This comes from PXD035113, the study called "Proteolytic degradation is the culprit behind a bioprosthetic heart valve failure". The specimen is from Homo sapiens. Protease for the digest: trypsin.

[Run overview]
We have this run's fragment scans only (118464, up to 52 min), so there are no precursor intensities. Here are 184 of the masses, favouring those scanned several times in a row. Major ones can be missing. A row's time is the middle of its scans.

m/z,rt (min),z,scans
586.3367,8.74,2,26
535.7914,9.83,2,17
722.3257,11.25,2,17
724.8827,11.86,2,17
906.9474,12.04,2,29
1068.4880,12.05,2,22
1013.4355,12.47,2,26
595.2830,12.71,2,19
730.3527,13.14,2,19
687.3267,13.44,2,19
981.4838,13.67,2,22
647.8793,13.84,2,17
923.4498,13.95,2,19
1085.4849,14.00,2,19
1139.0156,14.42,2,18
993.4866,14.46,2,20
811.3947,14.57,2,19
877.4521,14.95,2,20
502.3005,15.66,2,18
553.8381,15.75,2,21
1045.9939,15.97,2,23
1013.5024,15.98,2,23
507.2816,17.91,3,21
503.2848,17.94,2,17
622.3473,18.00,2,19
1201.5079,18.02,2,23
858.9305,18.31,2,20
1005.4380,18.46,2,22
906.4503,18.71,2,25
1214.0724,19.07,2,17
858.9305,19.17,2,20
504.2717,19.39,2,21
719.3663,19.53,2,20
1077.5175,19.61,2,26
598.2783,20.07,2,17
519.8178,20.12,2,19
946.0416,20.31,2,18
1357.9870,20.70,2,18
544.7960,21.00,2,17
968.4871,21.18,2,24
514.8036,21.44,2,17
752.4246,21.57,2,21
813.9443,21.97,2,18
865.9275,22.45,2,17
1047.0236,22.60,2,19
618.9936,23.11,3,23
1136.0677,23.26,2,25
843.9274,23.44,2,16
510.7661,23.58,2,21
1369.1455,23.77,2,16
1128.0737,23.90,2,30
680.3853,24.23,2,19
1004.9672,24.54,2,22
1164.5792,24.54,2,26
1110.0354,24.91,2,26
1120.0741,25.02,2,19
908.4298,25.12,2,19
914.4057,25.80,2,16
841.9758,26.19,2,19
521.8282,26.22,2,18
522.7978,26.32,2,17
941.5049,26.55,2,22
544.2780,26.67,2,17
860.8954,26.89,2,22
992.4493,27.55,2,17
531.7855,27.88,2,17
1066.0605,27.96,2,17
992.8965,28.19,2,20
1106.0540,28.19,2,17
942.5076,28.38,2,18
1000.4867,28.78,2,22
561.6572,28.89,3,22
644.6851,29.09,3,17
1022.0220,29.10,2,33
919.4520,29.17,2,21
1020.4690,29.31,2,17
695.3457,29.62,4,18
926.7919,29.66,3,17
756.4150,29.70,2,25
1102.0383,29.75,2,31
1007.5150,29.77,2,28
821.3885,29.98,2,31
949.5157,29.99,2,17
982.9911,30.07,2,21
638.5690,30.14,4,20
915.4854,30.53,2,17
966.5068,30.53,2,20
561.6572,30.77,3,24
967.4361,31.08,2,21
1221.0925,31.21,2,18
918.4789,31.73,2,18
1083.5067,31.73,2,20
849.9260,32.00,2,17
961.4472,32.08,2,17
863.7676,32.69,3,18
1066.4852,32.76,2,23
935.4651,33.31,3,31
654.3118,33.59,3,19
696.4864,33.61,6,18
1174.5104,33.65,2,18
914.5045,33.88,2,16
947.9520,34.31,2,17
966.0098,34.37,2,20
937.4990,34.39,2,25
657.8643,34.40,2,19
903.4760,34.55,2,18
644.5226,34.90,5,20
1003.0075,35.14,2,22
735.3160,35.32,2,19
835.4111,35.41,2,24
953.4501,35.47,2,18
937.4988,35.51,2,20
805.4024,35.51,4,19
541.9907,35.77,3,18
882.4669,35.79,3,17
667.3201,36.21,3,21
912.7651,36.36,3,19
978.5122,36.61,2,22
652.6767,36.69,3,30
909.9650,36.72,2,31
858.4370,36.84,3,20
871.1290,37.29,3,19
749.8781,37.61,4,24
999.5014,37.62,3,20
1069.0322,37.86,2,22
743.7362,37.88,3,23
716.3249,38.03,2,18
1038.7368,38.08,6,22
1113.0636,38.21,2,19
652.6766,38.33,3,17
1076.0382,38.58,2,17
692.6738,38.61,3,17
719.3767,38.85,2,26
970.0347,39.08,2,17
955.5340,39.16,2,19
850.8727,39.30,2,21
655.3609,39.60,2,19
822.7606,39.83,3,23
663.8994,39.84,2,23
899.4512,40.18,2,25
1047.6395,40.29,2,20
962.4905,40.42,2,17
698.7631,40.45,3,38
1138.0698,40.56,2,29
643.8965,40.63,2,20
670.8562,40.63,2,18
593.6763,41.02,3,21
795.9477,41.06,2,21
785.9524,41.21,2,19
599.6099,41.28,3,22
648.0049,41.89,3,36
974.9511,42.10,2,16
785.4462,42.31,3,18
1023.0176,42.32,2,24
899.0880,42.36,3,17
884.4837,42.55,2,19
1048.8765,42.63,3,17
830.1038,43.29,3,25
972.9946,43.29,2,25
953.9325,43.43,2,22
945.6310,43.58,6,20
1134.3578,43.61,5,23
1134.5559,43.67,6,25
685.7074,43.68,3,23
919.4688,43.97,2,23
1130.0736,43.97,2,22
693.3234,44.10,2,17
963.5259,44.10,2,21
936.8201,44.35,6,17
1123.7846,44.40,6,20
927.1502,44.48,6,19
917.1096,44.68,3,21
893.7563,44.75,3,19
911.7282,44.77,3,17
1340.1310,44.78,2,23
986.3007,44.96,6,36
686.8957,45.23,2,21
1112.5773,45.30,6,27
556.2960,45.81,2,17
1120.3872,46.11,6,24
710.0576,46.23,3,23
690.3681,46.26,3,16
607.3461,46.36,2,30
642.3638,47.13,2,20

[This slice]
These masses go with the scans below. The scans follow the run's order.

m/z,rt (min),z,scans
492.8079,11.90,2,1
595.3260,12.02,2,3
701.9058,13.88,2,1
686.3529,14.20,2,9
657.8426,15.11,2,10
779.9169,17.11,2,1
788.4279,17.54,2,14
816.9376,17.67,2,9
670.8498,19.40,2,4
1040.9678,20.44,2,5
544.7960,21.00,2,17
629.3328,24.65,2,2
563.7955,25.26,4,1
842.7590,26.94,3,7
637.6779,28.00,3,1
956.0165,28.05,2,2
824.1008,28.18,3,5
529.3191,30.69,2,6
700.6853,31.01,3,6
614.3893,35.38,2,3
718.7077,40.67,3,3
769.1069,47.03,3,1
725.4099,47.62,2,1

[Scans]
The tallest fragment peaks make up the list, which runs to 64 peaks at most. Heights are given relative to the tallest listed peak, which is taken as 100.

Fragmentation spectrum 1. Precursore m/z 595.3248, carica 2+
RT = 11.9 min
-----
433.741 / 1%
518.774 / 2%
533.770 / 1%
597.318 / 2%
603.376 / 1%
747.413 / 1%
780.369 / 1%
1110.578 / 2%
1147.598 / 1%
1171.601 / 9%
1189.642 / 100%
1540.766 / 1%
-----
Plausible peptides:
#1 GTRQPQFISR - low
Peak labels:
parent: 1189.64
y6: 747.41

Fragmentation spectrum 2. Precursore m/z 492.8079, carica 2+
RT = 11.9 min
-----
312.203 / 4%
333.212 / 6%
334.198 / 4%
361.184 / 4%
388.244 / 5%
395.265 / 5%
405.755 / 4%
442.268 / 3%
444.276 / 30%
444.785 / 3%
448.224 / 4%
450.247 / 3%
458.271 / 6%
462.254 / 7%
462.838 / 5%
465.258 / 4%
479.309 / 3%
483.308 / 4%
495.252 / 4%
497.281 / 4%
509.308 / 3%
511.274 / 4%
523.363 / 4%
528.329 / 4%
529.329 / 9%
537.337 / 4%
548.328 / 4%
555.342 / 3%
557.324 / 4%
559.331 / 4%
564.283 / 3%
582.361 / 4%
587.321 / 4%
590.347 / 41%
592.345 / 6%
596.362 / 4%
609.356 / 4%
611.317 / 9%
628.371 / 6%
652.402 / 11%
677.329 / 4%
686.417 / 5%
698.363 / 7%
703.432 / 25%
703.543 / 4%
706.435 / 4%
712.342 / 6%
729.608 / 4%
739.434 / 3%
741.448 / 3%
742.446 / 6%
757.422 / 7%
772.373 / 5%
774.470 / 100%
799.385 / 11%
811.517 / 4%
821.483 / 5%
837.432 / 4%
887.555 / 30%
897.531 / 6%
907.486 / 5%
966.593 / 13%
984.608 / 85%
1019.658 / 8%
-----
Plausible peptides:
#1 PLALKESVK - high
Peak labels:
y7: 774.47
parent: 984.61
y5: 590.35
y8++: 444.28
y8: 887.56
y6: 703.43
b6: 652.40
y4: 462.25
y3: 333.21
b4: 395.27
b8-NH3: 821.48
b5: 523.36
internal ALKE: 442.27
b7: 739.43

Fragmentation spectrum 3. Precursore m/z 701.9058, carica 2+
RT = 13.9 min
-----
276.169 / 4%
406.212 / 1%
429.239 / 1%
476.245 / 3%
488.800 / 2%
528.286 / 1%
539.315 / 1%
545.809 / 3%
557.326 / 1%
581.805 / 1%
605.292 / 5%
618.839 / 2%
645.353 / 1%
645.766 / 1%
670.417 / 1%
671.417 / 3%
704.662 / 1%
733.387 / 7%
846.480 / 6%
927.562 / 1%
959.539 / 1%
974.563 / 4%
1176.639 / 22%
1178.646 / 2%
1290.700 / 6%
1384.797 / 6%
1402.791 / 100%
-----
Plausible peptides:
#1 LLSDKLKEAETR - fairly high
Peak labels:
parent: 1402.79
y10: 1176.64
y6: 733.39
y7: 846.48
y5: 605.29
y8: 974.56
y2: 276.17
y4: 476.25
b6: 670.42
b4: 429.24
y11++: 645.35
b5-H2O: 539.32
b8: 927.56
b5: 557.33

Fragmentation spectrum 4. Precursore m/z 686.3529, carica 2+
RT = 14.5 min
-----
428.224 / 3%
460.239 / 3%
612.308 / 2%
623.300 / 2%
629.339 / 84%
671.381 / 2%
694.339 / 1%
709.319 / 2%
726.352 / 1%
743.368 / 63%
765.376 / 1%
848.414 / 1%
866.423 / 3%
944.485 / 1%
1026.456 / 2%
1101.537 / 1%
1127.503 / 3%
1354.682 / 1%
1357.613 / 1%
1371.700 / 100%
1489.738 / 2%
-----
Plausible peptides:
#1 [Carbamidomethyl]-RVDTVDPPYPR - very low
#2 RVD[Carbamidomethyl]TVDPPYPR - very low
Same sequence; the site is what is uncertain.
Peak labels under the best match:
parent: 1371.70
y5: 629.34
b6: 743.37
b8-H2O++: 460.24
b3: 428.22
y5-NH3: 612.31
y8: 944.49
b6-NH3: 726.35

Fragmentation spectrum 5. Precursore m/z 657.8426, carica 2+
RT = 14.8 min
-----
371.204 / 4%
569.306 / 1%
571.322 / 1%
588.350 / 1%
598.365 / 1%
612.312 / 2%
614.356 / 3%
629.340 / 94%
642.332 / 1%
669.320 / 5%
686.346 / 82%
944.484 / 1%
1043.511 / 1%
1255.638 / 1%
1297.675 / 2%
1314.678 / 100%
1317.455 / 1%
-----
Plausible peptides:
#1 RVDTVDPPYPR - fairly high
Peak labels:
parent: 1314.68
y5: 629.34
b6: 686.35
b6-NH3: 669.32
b3: 371.20
y5-NH3: 612.31
y8: 944.48
b9: 1043.51
b5: 571.32

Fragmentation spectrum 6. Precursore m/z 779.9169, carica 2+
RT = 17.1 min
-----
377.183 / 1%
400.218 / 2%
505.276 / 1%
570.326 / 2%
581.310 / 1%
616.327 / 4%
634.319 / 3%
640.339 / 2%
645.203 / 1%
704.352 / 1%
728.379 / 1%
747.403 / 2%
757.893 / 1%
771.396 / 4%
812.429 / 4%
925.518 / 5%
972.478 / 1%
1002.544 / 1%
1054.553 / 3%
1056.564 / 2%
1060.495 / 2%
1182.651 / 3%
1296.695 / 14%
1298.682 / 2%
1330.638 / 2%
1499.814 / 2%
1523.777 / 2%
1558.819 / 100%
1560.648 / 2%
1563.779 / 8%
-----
Plausible peptides:
#1 YVNKEIQNAVN[Ammonia-loss]GVK - low
#2 YVNKEIQN[Ammonia-loss]AVNGVK - very low
Same sequence; the site is what is uncertain.
Peak labels under the best match:
parent: 1558.82
y12: 1296.70
y9: 925.52
y8: 812.43
parent-NH3++: 771.40
b5: 634.32
y10: 1054.55
y11: 1182.65
y4: 400.22
y6: 570.33
y12-NH3++: 640.34
b6: 747.40
b8-NH3: 972.48
b3: 377.18
b4: 505.28

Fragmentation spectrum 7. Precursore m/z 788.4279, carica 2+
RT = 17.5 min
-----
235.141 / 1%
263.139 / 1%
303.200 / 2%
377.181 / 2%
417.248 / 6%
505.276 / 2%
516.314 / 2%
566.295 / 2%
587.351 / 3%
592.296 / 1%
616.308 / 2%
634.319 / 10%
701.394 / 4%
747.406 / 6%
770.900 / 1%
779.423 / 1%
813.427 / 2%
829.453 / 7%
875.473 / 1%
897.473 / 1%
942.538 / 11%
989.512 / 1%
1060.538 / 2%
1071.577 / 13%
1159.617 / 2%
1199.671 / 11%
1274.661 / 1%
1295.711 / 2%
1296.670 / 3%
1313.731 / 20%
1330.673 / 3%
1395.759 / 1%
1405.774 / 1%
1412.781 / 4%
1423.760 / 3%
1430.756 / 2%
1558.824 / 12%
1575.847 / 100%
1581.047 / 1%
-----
Plausible peptides:
#1 YVNKEIQNAVNGVK - high
Peak labels:
parent: 1575.85
y12: 1313.73
y10: 1071.58
y11: 1199.67
y9: 942.54
b5: 634.32
y8: 829.45
y4: 417.25
b6: 747.41
y13: 1412.78
y7: 701.39
b12: 1330.67
y6: 587.35
b4: 505.28
b9: 1060.54
y5: 516.31
b3: 377.18
b10: 1159.62
y12-H2O: 1295.71
y3: 303.20
b5-H2O: 616.31
b7: 875.47
y13-NH3: 1395.76
a2: 235.14
b8: 989.51
b2: 263.14
parent-H2O++: 779.42

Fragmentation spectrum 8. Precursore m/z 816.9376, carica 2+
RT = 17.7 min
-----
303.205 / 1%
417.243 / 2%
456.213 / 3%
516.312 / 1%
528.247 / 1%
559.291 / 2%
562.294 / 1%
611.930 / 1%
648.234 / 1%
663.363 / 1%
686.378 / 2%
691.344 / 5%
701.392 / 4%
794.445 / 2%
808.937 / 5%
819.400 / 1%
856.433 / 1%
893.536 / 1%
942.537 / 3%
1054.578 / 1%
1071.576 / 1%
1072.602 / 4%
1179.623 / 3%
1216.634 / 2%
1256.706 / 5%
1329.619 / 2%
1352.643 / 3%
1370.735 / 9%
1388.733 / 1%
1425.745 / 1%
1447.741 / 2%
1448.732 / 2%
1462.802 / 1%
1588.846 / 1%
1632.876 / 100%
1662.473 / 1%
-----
Relative to scan 7, this peptide measures about 57.02 Da heavier. Recurring here: scan 7's y3, y4, y5, y7, y9 and y10. Moved by the same mass: that scan's b4 to 562.29, b5 to 691.34, b10 to 1216.63, y11 to 1256.71, y12 to 1370.74.
Plausible peptides:
#1 YVNK[Carbamidomethyl]EIQNAVNGVK - fairly high
Peak labels:
parent: 1632.88
y12: 1370.74
y11: 1256.71
b5: 691.34
y7: 701.39
y9: 942.54
b10: 1216.63
b9++: 559.29
y4: 417.24
b4: 562.29
y3: 303.21
y5: 516.31
y10: 1071.58

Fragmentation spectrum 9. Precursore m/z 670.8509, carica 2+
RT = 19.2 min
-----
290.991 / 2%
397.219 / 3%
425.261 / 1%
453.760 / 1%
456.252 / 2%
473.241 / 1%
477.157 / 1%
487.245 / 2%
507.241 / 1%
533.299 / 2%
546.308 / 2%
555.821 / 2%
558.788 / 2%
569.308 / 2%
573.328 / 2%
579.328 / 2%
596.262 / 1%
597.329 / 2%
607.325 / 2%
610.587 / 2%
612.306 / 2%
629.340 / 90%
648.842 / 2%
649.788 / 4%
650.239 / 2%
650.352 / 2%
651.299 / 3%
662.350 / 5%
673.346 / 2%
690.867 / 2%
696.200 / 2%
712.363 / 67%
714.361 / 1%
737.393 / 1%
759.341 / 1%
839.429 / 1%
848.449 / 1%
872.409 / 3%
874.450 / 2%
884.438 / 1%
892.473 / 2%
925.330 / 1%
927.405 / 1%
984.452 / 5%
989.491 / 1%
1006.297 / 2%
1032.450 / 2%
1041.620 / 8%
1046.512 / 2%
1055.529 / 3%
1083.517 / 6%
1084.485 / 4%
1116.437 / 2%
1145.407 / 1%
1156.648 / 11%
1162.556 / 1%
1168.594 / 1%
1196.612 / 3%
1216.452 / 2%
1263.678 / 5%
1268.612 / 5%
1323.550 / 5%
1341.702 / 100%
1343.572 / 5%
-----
Plausible peptides: unassigned

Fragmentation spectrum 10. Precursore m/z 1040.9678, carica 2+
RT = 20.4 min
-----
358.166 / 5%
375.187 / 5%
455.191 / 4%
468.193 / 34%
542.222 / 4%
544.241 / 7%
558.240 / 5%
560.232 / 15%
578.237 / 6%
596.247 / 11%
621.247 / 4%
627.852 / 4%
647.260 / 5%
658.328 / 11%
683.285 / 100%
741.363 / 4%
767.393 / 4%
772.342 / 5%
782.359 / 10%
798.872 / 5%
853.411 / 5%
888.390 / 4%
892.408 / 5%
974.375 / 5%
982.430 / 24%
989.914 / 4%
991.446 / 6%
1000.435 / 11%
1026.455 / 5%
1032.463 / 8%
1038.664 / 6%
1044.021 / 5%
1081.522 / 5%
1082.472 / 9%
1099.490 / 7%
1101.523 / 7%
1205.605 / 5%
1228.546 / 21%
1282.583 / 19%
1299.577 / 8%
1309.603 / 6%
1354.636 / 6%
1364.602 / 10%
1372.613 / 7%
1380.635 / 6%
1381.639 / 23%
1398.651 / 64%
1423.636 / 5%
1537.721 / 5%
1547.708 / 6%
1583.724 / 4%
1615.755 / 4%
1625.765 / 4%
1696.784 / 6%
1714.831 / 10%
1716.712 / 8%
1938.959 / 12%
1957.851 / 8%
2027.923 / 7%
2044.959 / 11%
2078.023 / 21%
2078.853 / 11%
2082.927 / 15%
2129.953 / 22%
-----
Plausible peptides:
#1 NSVDELNNNVEAVSQTSSSS - fairly high
Peak labels:
y7: 683.29
b13: 1398.65
y5: 468.19
y10: 982.43
b13-NH3: 1381.64
b11: 1228.55
b9: 1000.44
y6: 596.25
y8: 782.36
b10-NH3: 1082.47
b12: 1299.58
b19-H2O: 1957.85
parent-NH3++: 1032.46
b10: 1099.49
b16-H2O: 1696.78
y6-H2O: 578.24
b13-H2O: 1380.64
y13: 1309.60
y11: 1081.52
b7: 772.34
y14: 1423.64

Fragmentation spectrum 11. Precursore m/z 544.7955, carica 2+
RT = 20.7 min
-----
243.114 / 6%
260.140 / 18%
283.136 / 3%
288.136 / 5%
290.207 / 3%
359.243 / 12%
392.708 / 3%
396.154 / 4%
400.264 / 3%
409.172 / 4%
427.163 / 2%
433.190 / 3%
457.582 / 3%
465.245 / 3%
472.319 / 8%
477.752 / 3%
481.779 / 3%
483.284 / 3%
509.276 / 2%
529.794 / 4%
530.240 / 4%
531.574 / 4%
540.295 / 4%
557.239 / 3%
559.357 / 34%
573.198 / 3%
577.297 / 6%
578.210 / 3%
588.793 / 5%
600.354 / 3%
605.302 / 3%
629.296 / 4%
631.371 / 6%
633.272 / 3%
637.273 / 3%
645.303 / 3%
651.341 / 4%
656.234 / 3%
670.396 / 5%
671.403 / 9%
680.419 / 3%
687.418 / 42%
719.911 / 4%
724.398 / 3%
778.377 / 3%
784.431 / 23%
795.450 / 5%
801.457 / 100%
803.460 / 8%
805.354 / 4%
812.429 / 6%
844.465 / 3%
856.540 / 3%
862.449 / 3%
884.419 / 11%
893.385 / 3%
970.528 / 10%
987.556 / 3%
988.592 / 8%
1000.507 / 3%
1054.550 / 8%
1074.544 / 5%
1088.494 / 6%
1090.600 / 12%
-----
Plausible peptides:
#1 TWNQSIALR - high
Peak labels:
y7: 801.46
y6: 687.42
y5: 559.36
y7-NH3: 784.43
a2: 260.14
y3: 359.24
y8-NH3: 970.53
y4: 472.32
y6-NH3: 670.40
b2: 288.14
b4: 530.24
y8: 987.56

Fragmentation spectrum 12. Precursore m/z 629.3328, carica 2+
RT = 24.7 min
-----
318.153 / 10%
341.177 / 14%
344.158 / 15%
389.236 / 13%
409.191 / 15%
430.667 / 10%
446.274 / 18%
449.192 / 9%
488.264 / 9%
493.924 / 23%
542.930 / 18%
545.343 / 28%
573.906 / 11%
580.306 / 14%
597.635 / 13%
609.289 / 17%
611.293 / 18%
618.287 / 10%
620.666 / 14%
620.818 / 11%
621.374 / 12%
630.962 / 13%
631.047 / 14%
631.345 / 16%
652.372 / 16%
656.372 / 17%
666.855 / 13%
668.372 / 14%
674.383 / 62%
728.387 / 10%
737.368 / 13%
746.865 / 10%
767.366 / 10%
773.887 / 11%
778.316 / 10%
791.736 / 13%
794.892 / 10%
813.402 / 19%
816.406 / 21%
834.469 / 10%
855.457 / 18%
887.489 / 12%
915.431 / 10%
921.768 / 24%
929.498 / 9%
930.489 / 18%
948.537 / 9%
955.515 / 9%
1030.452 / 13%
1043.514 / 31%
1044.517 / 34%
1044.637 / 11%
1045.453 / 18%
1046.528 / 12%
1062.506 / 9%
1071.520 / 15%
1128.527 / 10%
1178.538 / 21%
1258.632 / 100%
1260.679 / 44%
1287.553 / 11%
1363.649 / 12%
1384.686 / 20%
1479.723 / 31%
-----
Plausible peptides:
#1 TLNIC[Carbamidomethyl]E[Dehydrated]VGTIR - very low
Peak labels:
y5: 545.34
y7: 816.41
y4: 446.27
y6: 656.37
parent-NH3++: 620.82
y8: 929.50

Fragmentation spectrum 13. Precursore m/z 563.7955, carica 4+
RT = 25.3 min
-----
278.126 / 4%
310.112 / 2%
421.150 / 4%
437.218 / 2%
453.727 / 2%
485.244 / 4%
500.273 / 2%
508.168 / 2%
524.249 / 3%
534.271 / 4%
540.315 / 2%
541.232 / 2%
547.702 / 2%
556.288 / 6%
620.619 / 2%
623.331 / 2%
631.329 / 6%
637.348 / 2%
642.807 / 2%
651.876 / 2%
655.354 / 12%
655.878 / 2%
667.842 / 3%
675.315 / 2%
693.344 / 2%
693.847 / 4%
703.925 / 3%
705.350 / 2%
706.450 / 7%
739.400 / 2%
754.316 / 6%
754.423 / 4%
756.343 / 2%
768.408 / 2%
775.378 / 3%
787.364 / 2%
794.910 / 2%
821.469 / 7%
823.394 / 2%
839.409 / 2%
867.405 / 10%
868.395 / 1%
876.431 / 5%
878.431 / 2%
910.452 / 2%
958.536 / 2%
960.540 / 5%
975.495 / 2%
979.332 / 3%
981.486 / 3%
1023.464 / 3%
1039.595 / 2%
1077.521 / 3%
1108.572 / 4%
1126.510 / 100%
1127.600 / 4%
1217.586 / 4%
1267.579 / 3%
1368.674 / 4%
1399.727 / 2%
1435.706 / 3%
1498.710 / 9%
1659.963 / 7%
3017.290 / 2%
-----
Plausible peptides:
#1 TVHFAVVITDGHVTGSPC[Carbamidomethyl]GGIK - fairly high
Peak labels:
b6: 655.35
y15: 1498.71
b5: 556.29
y6: 631.33
y9: 876.43
b7: 754.42
y5: 534.27
b4: 485.24
y8: 775.38
y13-NH3: 1267.58
y13++: 642.81
y10: 975.50
b14++: 739.40
b6-H2O: 637.35

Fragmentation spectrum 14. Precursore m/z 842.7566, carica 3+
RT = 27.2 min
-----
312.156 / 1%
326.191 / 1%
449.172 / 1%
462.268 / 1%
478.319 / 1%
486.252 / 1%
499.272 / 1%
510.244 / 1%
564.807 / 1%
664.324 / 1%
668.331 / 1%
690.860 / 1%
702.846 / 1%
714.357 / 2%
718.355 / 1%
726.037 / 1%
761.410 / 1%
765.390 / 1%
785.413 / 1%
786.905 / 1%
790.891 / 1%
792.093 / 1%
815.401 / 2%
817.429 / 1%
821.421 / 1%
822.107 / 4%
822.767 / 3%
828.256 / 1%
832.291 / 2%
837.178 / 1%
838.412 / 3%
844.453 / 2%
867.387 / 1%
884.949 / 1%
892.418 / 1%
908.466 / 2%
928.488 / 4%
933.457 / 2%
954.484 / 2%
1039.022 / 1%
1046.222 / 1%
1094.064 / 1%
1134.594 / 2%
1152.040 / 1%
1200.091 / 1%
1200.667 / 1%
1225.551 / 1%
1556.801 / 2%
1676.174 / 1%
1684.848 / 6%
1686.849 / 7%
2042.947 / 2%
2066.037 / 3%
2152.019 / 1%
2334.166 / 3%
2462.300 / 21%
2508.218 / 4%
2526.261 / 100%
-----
Plausible peptides:
#1 KM[Oxidation]LEEIM[Oxidation]KYEASILTHDSSIR - fairly high
Peak labels:
parent: 2526.26
y8: 928.49
b20-H2O: 2334.17
y7: 815.40
y6: 714.36
b9-CH4SO: 1134.59
y10++: 564.81
y4: 462.27
b10++: 664.32
b13-H2O++: 790.89
b18: 2152.02

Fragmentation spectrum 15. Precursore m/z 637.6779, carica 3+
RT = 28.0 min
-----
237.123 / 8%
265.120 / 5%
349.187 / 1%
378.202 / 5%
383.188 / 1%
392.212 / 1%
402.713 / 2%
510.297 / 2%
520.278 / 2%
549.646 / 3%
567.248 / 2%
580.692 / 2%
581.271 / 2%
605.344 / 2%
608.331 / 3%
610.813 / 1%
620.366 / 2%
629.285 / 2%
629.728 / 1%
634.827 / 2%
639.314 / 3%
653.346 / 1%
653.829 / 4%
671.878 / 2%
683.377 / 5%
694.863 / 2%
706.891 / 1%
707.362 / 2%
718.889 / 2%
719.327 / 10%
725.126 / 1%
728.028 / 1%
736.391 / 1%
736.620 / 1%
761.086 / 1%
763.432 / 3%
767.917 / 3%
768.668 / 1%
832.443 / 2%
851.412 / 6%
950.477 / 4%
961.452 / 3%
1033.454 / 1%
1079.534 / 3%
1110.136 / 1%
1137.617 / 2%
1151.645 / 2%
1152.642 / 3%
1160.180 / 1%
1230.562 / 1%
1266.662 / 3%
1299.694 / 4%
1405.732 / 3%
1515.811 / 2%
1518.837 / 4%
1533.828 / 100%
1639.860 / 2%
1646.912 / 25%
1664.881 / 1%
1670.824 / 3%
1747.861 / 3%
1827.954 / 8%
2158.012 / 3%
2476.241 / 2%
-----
Plausible peptides:
#1 TYLPAVDEKLRDLYSK - fairly high
Peak labels:
y13: 1533.83
y14: 1646.91
a2: 237.12
b3: 378.20
b2: 265.12
y11++: 683.38
y14+++: 549.65
y10: 1266.66
b15-NH3: 1747.86
y9 isotope: 1152.64
y9: 1151.65
y13-H2O: 1515.81
y4: 510.30
y12++: 718.89

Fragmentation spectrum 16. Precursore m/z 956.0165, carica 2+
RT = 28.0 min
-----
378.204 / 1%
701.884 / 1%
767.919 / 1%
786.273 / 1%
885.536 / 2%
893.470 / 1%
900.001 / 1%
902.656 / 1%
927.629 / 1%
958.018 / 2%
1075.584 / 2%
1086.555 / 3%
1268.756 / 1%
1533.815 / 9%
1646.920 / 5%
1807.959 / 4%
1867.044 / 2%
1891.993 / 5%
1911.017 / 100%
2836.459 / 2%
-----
The same neutral mass as scan 15, in a different charge state and at about the same time. The peaks in common include scan 15's b3, y13 and y14.
Plausible peptides:
#1 TYLPAVDEKLRDLYSK - low
Peak labels:
parent: 1911.02
y13: 1533.82
y14: 1646.92
b3: 378.20

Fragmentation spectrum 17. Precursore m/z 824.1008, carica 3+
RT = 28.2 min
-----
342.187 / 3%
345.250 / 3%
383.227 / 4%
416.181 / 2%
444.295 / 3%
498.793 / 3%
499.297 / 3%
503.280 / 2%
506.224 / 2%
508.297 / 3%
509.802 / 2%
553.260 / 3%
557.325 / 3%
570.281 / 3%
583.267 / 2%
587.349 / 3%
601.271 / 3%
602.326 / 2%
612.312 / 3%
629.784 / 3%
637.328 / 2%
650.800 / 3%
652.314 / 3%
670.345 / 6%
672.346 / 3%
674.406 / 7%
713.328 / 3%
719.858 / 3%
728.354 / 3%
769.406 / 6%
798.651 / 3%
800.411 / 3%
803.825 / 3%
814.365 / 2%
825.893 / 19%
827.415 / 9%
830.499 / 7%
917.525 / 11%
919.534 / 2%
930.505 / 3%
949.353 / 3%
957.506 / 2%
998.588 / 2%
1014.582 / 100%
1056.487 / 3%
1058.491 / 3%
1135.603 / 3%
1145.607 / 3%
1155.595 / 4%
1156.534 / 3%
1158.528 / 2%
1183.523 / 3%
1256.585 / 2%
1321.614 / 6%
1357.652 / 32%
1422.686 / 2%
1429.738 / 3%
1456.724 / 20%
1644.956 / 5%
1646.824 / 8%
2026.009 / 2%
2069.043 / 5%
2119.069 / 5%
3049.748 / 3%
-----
Plausible peptides:
#1 RVTTVASHTSDSDVPSGVTEVVVK - fairly high
Peak labels:
y10: 1014.58
b13: 1357.65
b14: 1456.72
y9: 917.53
y8: 830.50
y6: 674.41
b11: 1155.60
y3: 345.25
y10-H2O++ isotope: 499.30
y11++: 557.33
b14-H2O++: 719.86
y10-H2O++: 498.79

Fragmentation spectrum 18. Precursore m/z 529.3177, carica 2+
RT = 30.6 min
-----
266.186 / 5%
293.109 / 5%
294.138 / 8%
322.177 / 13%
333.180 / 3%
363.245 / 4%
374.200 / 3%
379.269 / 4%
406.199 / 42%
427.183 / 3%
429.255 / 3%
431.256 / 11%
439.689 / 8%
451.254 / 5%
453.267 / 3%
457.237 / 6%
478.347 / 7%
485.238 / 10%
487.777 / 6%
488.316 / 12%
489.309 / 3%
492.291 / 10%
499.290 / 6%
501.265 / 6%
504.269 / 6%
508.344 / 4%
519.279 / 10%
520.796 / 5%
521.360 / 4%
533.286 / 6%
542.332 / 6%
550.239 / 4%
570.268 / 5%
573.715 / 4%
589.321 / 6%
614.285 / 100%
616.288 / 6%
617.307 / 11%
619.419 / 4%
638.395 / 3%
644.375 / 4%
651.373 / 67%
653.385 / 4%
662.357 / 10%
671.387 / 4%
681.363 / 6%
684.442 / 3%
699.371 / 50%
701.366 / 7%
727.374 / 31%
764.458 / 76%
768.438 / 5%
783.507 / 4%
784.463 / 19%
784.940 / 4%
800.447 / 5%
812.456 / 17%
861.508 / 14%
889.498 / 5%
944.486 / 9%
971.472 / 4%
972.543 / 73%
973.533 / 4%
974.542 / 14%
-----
Plausible peptides:
#1 LT[Dehydrated]PLYELVK - fairly high
Peak labels:
y6: 764.46
y5: 651.37
b6: 699.37
internal LYE: 406.20
a7: 784.46
b7: 812.46
y7: 861.51
y7++: 431.26
internal LYEL: 519.28
b6-H2O: 681.36
a3: 266.19

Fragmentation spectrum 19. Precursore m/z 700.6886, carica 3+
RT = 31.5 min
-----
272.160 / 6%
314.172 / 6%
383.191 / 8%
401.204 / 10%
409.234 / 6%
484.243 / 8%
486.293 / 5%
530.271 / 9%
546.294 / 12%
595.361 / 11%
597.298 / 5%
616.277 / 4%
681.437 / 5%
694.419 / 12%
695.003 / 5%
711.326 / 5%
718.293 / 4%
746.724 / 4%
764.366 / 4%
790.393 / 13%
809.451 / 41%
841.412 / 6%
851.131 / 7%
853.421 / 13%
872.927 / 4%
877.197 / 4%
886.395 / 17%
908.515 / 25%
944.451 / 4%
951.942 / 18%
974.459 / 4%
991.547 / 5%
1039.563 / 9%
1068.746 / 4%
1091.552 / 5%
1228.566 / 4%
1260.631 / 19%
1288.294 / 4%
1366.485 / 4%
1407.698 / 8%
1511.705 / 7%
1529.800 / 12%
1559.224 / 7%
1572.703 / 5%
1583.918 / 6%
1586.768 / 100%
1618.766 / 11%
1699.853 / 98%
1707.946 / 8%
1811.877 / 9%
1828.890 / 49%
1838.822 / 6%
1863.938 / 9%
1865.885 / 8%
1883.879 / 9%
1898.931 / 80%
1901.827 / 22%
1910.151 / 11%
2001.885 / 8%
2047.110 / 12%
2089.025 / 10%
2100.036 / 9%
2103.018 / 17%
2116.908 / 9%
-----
Plausible peptides:
#1 SLAELGGH[Oxidation]LDQQVEEFRR - low
Peak labels:
y13: 1586.77
y14: 1699.85
y15: 1828.89
b4: 401.20
y15-NH3: 1811.88
parent: 2100.04
b4-H2O: 383.19
internal LAE: 314.17
b3: 272.16
y14-H2O++: 841.41
y8: 1091.55
parent-NH3+++: 695.00

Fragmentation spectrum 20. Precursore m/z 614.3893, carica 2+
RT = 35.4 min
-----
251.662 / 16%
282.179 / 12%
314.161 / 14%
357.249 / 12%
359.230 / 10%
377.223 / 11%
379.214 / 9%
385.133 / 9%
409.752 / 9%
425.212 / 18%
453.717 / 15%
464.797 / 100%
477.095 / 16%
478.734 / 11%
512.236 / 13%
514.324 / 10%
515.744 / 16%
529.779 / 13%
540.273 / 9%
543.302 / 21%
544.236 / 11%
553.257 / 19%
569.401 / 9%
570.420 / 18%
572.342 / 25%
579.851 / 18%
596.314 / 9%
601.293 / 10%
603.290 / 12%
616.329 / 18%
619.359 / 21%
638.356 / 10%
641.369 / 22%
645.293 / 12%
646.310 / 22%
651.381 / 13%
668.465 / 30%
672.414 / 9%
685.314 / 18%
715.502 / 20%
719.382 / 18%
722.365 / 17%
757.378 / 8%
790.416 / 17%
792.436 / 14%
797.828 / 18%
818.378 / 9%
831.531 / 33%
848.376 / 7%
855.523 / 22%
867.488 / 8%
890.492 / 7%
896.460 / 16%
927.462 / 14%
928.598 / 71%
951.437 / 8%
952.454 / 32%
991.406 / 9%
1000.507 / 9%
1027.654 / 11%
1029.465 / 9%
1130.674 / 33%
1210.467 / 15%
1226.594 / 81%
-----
Plausible peptides:
#1 LSVPYVIVPLK - high
Peak labels:
y8++: 464.80
y7: 831.53
y6: 668.47
internal PYVIV: 572.34
b6-H2O: 641.37
b3-H2O: 282.18
y3: 357.25
y9: 1027.65
y9++: 514.32
y5: 569.40

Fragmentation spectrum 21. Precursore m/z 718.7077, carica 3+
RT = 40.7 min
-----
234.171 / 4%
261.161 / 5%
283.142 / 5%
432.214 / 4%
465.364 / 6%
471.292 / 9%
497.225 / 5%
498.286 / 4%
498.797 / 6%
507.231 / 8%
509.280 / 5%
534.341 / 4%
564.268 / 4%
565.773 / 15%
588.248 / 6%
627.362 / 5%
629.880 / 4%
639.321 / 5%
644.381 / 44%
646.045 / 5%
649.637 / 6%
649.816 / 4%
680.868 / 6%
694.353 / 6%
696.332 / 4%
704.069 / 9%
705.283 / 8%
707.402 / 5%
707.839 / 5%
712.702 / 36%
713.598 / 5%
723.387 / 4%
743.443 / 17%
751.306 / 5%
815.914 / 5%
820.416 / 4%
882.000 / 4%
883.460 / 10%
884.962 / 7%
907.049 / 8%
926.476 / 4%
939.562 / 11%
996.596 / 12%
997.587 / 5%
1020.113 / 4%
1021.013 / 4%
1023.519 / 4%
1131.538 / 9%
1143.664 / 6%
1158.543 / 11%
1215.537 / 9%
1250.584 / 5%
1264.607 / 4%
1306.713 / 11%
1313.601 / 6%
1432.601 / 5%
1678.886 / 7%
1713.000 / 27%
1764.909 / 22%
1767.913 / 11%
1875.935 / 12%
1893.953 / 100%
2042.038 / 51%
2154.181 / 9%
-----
Plausible peptides:
#1 LFESSFHYFGPVVPLTWK - high
Peak labels:
y16: 1893.95
y5: 644.38
parent-H2O+++: 712.70
y15: 1764.91
y6: 743.44
y16-H2O: 1875.94
y9: 996.60
b9: 1158.54
y11: 1306.71
y8: 939.56
b10: 1215.54
y9++: 498.80
y10: 1143.66
b8-H2O++: 497.23
y5-NH3: 627.36
b2: 261.16
y17++: 1021.01
b5: 564.27

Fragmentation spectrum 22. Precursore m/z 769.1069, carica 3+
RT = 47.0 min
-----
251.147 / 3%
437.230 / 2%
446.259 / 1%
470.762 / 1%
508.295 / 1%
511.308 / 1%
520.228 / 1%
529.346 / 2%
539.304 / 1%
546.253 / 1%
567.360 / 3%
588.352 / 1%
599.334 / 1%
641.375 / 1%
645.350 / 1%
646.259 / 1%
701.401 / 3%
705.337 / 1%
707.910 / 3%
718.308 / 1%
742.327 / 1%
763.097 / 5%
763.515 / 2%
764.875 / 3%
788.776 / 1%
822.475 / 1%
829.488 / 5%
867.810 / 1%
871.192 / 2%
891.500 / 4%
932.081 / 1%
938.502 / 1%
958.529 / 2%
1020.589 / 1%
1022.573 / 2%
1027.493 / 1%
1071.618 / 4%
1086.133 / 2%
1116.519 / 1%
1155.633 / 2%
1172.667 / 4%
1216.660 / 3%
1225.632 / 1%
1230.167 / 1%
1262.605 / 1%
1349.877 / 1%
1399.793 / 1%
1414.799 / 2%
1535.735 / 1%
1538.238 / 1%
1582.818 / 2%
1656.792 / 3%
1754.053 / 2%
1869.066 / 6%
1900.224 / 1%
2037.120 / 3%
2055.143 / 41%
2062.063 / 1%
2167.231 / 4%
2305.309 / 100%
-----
Plausible peptides:
#1 HLWDLLLELTLEKGDQLLR - fairly high
Peak labels:
y17: 2055.14
y16: 1869.07
y7: 829.49
parent-H2O+++: 763.10
y10: 1172.67
b7: 891.50
y9: 1071.62
y17-H2O: 2037.12
y12++: 707.91
y6: 701.40
b2: 251.15
b10-H2O: 1216.66
y15: 1754.05
y4: 529.35
y8: 958.53
y10-NH3: 1155.63
y12: 1414.80
b3: 437.23
b7++: 446.26
b14-H2O++: 822.48
y8-H2O++: 470.76

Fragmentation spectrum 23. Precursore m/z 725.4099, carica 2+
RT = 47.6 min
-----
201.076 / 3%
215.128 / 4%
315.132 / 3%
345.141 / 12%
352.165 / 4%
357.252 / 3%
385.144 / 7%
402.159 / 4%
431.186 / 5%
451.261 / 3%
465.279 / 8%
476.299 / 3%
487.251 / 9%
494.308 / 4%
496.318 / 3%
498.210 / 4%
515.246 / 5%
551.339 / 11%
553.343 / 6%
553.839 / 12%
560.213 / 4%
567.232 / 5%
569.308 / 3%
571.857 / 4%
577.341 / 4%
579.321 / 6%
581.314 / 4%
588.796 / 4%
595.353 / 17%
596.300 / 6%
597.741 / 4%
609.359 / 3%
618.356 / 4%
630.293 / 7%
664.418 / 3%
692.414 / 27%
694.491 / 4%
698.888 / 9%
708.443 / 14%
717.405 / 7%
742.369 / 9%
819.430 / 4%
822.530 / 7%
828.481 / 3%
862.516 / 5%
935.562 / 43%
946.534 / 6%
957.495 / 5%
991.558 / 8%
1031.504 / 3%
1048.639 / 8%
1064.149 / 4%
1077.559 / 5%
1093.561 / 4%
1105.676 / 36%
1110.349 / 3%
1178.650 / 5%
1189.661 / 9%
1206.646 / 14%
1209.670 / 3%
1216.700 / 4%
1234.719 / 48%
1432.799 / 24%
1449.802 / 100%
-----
Plausible peptides:
#1 SQEGINILTHLPK - high
Peak labels:
parent: 1449.80
y11: 1234.72
y8: 935.56
y10: 1105.68
y5: 595.35
b11: 1206.65
y6: 708.44
b3: 345.14
b7: 742.37
a5: 487.25
y9: 1048.64
internal ILTH: 465.28
y10++: 553.34
a11: 1178.65
b5: 515.25
b10: 1093.56
y11-H2O: 1216.70
b5-NH3: 498.21
b4: 402.16
y4: 494.31
y5-H2O: 577.34
internal QEG: 315.13
y3: 357.25
y4-H2O: 476.30
y11-NH3++: 609.36

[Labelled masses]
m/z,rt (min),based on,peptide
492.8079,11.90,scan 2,PLALKESVK
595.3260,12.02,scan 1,GTRQPQFISR (uncertain)
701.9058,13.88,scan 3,LLSDKLKEAETR
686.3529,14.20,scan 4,[Carbamidomethyl]-RVDTVDPPYPR (only a guess)
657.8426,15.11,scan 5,RVDTVDPPYPR
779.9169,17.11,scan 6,YVNKEIQNAVN[Ammonia-loss]GVK (uncertain)
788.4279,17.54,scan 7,YVNKEIQNAVNGVK
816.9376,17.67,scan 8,YVNK[Carbamidomethyl]EIQNAVNGVK
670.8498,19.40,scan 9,not assigned
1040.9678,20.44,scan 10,NSVDELNNNVEAVSQTSSSS
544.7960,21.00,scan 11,TWNQSIALR
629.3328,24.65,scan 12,TLNIC[Carbamidomethyl]E[Dehydrated]VGTIR (only a guess)
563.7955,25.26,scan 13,TVHFAVVITDGHVTGSPC[Carbamidomethyl]GGIK
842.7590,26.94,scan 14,KM[Oxidation]LEEIM[Oxidation]KYEASILTHDSSIR
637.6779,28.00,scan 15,TYLPAVDEKLRDLYSK
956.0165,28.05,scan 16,TYLPAVDEKLRDLYSK (uncertain)
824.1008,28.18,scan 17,RVTTVASHTSDSDVPSGVTEVVVK
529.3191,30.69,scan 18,LT[Dehydrated]PLYELVK
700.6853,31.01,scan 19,SLAELGGH[Oxidation]LDQQVEEFRR (only a guess)
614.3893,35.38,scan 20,LSVPYVIVPLK
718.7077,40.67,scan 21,LFESSFHYFGPVVPLTWK
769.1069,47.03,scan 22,HLWDLLLELTLEKGDQLLR
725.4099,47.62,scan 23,SQEGINILTHLPK